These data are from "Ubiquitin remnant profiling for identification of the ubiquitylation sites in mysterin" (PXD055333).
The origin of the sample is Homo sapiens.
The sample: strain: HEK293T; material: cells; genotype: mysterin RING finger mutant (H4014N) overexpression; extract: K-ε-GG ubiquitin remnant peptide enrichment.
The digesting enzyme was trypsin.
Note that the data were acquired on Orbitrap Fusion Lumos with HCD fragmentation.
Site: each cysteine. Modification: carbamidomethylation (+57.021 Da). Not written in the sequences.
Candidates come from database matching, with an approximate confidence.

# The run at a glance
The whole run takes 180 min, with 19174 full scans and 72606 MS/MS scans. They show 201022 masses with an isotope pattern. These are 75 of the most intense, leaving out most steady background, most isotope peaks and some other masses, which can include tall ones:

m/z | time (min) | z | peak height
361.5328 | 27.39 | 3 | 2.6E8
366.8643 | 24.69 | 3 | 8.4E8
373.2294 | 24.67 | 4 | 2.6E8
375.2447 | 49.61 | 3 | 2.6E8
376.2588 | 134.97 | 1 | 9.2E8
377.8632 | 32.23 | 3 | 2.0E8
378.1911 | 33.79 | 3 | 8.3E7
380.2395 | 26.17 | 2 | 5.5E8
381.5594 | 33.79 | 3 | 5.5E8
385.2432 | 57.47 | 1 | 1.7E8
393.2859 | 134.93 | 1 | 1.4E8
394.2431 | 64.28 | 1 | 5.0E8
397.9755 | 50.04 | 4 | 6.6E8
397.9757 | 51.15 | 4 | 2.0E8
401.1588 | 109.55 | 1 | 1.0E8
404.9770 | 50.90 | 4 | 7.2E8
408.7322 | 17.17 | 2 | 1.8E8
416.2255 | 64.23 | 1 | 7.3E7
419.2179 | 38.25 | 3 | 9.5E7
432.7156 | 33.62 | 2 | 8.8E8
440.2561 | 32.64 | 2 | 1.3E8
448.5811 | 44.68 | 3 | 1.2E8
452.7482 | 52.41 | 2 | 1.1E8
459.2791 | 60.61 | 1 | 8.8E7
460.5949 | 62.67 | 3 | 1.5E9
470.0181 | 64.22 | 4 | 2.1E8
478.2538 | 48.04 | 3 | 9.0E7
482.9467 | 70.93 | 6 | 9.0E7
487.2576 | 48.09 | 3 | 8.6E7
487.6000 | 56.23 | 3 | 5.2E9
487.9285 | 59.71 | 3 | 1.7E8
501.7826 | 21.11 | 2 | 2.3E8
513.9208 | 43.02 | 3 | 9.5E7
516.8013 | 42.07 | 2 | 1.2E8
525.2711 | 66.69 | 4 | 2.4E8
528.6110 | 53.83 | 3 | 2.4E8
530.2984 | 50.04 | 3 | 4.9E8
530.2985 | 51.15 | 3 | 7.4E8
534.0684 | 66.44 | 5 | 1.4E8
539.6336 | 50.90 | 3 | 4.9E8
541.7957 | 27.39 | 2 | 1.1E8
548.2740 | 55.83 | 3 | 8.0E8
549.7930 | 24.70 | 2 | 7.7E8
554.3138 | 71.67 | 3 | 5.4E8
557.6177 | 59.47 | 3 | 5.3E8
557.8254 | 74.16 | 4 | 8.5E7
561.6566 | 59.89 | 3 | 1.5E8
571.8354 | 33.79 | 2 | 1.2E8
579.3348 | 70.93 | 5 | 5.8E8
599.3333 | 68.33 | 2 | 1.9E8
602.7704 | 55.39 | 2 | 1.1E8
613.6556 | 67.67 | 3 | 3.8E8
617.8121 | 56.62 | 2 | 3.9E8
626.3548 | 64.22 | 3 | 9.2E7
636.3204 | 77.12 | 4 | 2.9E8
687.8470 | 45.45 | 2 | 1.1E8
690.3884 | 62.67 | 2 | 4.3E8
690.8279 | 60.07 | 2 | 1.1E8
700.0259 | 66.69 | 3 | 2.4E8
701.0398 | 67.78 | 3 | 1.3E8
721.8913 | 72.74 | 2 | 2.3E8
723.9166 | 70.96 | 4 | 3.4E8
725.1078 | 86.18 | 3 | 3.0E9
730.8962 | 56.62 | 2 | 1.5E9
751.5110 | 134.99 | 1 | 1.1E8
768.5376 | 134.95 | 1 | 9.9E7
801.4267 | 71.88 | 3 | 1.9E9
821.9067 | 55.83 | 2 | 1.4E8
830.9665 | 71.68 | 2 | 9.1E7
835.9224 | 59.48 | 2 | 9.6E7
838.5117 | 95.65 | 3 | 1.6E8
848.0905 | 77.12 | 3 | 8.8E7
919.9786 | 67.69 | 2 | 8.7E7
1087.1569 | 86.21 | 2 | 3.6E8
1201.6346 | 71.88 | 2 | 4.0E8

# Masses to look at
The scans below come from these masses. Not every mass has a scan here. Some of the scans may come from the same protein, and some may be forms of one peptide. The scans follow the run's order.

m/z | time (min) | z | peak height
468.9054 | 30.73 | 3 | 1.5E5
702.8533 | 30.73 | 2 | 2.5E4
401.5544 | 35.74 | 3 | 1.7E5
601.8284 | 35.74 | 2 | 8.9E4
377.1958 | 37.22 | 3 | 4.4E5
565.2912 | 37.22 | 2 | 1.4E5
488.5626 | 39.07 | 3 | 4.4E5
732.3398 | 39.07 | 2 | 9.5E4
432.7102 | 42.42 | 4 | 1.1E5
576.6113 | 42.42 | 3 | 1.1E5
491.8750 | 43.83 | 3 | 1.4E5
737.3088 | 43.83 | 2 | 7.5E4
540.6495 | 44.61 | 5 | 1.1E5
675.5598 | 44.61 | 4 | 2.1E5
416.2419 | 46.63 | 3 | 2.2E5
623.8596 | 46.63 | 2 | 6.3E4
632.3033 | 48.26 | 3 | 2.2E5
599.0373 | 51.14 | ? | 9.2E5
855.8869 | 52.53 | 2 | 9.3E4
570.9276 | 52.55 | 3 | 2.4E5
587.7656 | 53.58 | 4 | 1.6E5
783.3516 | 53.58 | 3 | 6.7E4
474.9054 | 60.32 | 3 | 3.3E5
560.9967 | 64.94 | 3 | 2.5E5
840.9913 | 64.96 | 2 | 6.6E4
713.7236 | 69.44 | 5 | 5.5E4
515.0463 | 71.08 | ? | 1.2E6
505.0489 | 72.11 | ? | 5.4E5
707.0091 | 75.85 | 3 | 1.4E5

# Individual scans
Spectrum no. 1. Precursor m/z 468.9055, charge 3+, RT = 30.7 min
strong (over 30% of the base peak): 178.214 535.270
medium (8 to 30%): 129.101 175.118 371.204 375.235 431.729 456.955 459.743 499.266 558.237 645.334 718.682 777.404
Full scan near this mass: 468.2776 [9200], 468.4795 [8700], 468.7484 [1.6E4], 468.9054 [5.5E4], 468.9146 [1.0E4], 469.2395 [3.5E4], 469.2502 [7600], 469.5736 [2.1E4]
Matched peaks:
* 175.118 = y1
* 375.235 = y3
* 535.270 = y4
* 777.404 = y5
* 371.204 = b3
* 499.266 = b4
Assignment: RVDQEK[GG]CTVR [0.99]

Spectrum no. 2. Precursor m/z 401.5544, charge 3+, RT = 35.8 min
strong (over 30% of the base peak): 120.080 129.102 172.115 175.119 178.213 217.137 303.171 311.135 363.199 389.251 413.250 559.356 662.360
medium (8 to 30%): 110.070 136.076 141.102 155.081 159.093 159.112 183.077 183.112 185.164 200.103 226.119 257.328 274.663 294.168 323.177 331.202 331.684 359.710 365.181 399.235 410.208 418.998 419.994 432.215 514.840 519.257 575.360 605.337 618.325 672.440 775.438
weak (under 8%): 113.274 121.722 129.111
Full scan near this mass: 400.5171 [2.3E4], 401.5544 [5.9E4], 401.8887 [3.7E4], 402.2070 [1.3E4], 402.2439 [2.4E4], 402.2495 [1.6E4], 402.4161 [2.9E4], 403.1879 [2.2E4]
Matched peaks:
* 175.119 = y1
* 363.199 = y3
* 605.337 = y4
* 303.171 = y4^2
* 662.360 = y5
* 331.684 = y5^2
* 775.438 = y6
* 294.168 = y4-H2O^2
* 183.077 = b2-H2O
* 311.135 = b3-H2O
* 410.208 = b4-H2O
* 413.250 = int. LGK[GG]
Assignment: EAQVLGK[GG]TSR [0.99]

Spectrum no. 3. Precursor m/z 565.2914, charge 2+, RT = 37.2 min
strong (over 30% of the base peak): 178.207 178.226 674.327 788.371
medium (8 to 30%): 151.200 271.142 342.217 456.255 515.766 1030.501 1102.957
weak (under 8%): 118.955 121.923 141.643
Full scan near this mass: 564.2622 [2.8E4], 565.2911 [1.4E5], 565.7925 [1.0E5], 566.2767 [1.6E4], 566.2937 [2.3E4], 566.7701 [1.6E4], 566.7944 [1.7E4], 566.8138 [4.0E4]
Matched peaks:
* 674.327 = y5
* 788.371 = y6
* 1030.501 = y7
* 515.766 = y7^2
* 342.217 = b2
* 456.255 = b3
Assignment: VK[GG]NPEWSR [0.90]

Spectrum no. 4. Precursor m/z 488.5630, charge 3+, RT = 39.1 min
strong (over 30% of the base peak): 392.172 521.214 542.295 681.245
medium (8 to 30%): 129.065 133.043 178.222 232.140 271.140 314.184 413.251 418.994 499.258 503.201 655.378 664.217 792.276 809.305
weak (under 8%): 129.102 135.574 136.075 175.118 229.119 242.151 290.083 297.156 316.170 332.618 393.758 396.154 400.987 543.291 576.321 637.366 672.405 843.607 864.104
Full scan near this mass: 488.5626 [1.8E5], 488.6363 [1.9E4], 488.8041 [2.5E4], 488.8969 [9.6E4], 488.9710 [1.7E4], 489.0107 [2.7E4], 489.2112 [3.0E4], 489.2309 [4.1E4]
Matched peaks:
* 175.118 = y1
* 232.140 = y2
* 392.172 = y3
* 521.214 = y4
* 681.245 = y5
* 809.305 = y6
* 314.184 = b2
* 413.251 = b3
* 542.295 = b4
* 655.378 = b5
* 503.201 = y4-H2O
* 664.217 = y5-NH3
* 792.276 = y6-NH3
* 396.154 = y6-H2O^2
* 297.156 = b2-NH3
* 637.366 = b5-H2O
* 229.119 = int. VE
* 242.151 = int. LQ
* 290.083 = int. CE
* 133.043 = immonium C(cam)
Assignment: AK[GG]VELQCECGR [0.99]

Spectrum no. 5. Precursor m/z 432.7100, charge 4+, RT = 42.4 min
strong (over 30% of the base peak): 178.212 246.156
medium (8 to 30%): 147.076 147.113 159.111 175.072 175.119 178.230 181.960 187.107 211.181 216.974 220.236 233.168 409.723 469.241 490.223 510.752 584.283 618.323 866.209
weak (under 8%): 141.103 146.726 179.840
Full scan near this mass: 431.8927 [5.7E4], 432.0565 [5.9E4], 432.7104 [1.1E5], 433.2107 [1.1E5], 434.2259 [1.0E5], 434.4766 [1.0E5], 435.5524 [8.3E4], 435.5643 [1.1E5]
Matched peaks:
* 175.119 = y1
* 246.156 = y2
* 490.223 = y4
* 618.323 = y5
* 409.723 = y7^2
* 510.752 = y9^2
* 584.283 = y10^2
* 175.072 = b2
* 147.076 = a2
Assignment: SSGSK[GG]FSDSLKEDAR [0.99]

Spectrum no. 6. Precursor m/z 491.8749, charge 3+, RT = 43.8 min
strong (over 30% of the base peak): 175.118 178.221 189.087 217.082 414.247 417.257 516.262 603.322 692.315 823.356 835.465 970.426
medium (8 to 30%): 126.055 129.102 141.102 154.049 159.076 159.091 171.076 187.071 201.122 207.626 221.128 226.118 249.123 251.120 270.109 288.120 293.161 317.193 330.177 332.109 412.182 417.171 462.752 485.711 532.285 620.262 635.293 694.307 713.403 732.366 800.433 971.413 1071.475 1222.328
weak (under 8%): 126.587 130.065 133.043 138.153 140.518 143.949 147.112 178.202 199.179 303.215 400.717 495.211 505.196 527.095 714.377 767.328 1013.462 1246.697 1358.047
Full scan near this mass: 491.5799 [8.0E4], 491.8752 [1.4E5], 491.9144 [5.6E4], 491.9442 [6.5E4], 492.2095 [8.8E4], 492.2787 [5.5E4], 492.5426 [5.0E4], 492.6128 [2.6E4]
Matched peaks:
* 175.118 = y1
* 417.257 = y2
* 532.285 = y3
* 692.315 = y4
* 823.356 = y5
* 412.182 = y5^2
* 970.426 = y6
* 485.711 = y6^2
* 1071.475 = y7
* 217.082 = b2
* 332.109 = b3
* 620.262 = y9-H2O^2
* 189.087 = a2
* 270.109 = int. DAT-H2O
* 288.120 = int. DAT
* 133.043 = immonium C(cam)
Assignment: SEDATFMCDK[GG]R [0.99]

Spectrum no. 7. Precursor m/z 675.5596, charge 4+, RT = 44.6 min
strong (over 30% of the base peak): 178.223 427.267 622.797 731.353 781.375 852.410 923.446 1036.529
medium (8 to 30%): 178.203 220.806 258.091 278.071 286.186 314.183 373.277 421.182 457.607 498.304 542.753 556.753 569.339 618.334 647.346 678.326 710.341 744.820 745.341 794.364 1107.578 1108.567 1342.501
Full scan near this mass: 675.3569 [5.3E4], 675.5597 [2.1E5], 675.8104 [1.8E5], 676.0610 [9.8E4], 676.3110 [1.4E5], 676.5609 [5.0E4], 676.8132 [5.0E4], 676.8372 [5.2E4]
Matched peaks:
* 731.353 = y6
* 622.797 = y10^2
* 794.364 = y13^2
* 710.341 = b5
* 556.753 = b8^2
Assignment: LCHK[GG]GECLVDEPCKQPCTTPR [0.90]

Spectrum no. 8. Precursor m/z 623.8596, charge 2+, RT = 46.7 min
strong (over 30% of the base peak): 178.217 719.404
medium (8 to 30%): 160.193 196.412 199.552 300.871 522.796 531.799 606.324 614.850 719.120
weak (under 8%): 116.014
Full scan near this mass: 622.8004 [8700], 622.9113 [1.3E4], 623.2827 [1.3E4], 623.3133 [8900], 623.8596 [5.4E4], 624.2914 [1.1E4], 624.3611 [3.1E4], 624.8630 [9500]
Matched peaks:
* 606.324 = y6
* 719.404 = y7
* 531.799 = y9^2
* 522.796 = y9-H2O^2
* 614.850 = precursor-H2O^2
Assignment: LATK[GG]LSSSLGR [0.90]

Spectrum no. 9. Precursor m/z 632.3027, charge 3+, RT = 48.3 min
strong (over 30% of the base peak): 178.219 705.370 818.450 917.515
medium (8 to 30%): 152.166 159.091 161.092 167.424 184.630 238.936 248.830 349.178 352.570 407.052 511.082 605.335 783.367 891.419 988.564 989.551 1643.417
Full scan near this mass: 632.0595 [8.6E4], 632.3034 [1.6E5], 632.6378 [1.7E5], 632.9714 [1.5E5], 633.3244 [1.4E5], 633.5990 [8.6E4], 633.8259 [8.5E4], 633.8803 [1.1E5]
Matched peaks:
* 349.178 = y3
* 705.370 = y5
* 818.450 = y6
* 917.515 = y7
* 988.564 = y8
* 161.092 = a2
Assignment: STCDSENLAVINK[GG]SSR [0.90]

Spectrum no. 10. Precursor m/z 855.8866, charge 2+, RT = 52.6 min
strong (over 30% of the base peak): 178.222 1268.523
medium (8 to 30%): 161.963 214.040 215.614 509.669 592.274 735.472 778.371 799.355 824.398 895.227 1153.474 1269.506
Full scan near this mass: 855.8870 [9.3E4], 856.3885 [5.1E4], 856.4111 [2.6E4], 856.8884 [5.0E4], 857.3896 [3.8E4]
Matched peaks:
* 592.274 = y5
* 778.371 = y7
* 1153.474 = y10
* 1268.523 = y11
* 799.355 = y13^2
Assignment: ISK[GG]DMEDSVGLDCK [0.90]

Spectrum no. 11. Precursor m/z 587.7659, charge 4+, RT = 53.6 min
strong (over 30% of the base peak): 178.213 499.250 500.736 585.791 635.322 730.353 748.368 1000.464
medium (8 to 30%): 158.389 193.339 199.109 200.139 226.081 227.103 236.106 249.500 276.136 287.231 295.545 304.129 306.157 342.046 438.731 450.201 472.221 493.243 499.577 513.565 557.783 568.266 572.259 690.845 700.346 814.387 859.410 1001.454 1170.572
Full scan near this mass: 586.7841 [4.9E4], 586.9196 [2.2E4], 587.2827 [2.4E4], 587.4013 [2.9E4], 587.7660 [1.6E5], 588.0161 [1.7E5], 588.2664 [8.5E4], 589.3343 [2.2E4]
Matched peaks:
* 306.157 = y2
* 572.259 = y4
* 814.387 = y5
* 472.221 = y6^2
* 1000.464 = y7
* 500.736 = y7^2
* 1170.572 = y9
* 585.791 = y9^2
* 635.322 = y10^2
* 748.368 = y12^2
* 499.250 = y12^3
* 450.201 = b4
* 690.845 = y11-H2O^2
* 304.129 = b3-H2O
* 199.109 = int. PE-CO
* 227.103 = int. PE
* 276.136 = int. FQ
Assignment: SSFQCENPEVGLGEK[GG]EHMR [0.99]

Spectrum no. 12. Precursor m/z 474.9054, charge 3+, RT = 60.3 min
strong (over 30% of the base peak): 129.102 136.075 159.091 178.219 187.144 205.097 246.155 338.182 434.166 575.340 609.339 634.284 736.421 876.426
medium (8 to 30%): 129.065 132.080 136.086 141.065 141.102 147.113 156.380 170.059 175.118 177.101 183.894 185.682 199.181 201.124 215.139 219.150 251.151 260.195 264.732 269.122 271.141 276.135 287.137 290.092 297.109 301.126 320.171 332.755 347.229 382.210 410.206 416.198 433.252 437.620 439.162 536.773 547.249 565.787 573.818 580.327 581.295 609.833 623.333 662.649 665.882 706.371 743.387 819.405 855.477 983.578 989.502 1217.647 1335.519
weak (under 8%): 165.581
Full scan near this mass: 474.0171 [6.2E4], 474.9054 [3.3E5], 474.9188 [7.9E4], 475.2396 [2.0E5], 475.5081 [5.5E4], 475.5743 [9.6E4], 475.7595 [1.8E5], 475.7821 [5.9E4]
Matched peaks:
* 297.109 = y2
* 434.166 = y3
* 547.249 = y4
* 634.284 = y5
* 876.426 = y6
* 989.502 = y7
* 205.097 = b2
* 276.135 = b3
* 536.773 = y8-H2O^2
* 565.787 = y9-NH3^2
* 416.198 = b5-H2O
* 177.101 = a2
* 287.137 = int. GAGT
* 320.171 = int. SLH-H2O
* 338.182 = int. SLH
* 136.075 = immonium Y
Assignment: FGAGTLK[GG]SLHYD [0.99]

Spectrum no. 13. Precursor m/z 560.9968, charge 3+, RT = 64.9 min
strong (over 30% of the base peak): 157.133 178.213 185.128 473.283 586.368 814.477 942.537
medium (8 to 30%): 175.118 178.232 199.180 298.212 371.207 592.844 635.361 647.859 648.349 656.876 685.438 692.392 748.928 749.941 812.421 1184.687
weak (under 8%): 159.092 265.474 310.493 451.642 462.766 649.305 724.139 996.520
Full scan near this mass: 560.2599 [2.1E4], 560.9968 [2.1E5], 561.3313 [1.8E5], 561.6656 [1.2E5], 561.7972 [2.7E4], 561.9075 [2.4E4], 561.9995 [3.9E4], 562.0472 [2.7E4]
Matched peaks:
* 175.118 = y1
* 473.283 = y4
* 586.368 = y5
* 685.438 = y6
* 814.477 = y7
* 942.537 = y8
* 1184.687 = y9
* 592.844 = y9^2
* 656.876 = y10^2
* 692.392 = y11^2
* 748.928 = y12^2
* 185.128 = b2
* 298.212 = b3
* 462.766 = y8-H2O^2
* 647.859 = y10-H2O^2
* 648.349 = y10-NH3^2
* 157.133 = a2
Assignment: ALLAQK[GG]QEVLGQLR [0.99]

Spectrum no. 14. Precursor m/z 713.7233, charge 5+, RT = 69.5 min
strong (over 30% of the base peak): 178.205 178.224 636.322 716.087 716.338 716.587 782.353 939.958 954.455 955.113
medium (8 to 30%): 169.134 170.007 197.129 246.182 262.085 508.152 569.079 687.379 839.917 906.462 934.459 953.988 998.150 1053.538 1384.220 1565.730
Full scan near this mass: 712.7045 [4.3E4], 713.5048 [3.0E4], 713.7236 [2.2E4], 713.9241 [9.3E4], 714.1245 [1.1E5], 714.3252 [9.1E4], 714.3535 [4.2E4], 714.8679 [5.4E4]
Matched peaks:
* 934.459 = y7
* 782.353 = y13^2
* 954.455 = y24^3
* 262.085 = b2
* 508.152 = b4
Assignment: TCMDPVPSCGK[GG]VCGKPLPCGSLDFIHTCEK [0.30]; else TCMDPVPSCGKVCGK[GG]PLPCGSLDFIHTCEK [0.30]

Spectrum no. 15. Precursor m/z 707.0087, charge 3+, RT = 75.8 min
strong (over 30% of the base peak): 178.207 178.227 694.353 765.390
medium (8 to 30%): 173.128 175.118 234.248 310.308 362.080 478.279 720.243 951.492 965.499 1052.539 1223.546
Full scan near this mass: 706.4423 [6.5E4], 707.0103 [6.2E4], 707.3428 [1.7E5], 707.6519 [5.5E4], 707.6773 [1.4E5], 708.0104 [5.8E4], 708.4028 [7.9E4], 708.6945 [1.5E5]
Matched peaks:
* 175.118 = y1
* 478.279 = y4
* 694.353 = y6
* 765.390 = y7
* 965.499 = y9
* 1052.539 = y10
* 1223.546 = b11-H2O
Assignment: VGK[GG]MDATSYSSIASEFGVR [0.90]

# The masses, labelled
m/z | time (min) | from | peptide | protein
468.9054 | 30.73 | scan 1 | RVDQEK[GG]CTVR | NFX1
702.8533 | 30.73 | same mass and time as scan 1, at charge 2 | RVDQEK[GG]CTVR | NFX1
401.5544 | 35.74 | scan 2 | EAQVLGK[GG]TSR | RTKN
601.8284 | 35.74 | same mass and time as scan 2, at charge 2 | EAQVLGK[GG]TSR | RTKN
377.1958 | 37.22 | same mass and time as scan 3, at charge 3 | VK[GG]NPEWSR | NFX1
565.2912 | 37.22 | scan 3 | VK[GG]NPEWSR | NFX1
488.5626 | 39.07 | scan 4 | AK[GG]VELQCECGR | NFX1
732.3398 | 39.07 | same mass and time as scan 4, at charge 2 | AK[GG]VELQCECGR | NFX1
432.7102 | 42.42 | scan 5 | SSGSK[GG]FSDSLKEDAR | NFX1
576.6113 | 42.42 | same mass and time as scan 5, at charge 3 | SSGSK[GG]FSDSLKEDAR | NFX1
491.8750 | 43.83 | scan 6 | SEDATFMCDK[GG]R | NFX1
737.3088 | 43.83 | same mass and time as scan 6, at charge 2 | SEDATFMCDK[GG]R | NFX1
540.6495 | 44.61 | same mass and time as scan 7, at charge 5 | LCHK[GG]GECLVDEPCKQPCTTPR | NFX1
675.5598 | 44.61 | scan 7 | LCHK[GG]GECLVDEPCKQPCTTPR | NFX1
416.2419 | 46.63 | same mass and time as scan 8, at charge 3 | LATK[GG]LSSSLGR | RTKN
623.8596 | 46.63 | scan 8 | LATK[GG]LSSSLGR | RTKN
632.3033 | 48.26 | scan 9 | STCDSENLAVINK[GG]SSR | NFX1
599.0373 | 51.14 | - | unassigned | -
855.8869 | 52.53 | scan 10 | ISK[GG]DMEDSVGLDCK | VANGL1
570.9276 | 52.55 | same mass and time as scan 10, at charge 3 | ISK[GG]DMEDSVGLDCK | VANGL1
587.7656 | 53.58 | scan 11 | SSFQCENPEVGLGEK[GG]EHMR | ZBTB5
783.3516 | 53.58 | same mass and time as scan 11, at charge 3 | SSFQCENPEVGLGEK[GG]EHMR | ZBTB5
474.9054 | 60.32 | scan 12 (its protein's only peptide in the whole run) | FGAGTLK[GG]SLHYD | RABL3 (rests on one peptide)
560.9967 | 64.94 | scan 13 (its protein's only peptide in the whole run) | ALLAQK[GG]QEVLGQLR | TRIM56 (rests on one peptide)
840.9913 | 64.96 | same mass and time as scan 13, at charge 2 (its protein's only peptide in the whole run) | ALLAQK[GG]QEVLGQLR | TRIM56 (rests on one peptide)
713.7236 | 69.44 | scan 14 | TCMDPVPSCGK[GG]VCGKPLPCGSLDFIHTCEK (only a guess) | NFX1, if the peptide is right
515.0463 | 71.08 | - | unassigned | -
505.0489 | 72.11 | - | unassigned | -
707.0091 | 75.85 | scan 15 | VGK[GG]MDATSYSSIASEFGVR | TMX3

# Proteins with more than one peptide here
- Scans 1, 3, 4, 5, 6, 7 and 9: 7 peptides of Transcriptional repressor NF-X1 (NFX1, Q12986). These scans cover residues 293-318, 426-433, 677-687, 840-860, 884-894 and 977-991 of its 1120 residues. Scan 14 may belong here too.
- Scans 2 and 8: 2 peptides of Rhotekin (RTKN, Q9BST9). These scans cover residues 94-103 and 213-223 of its 563 residues.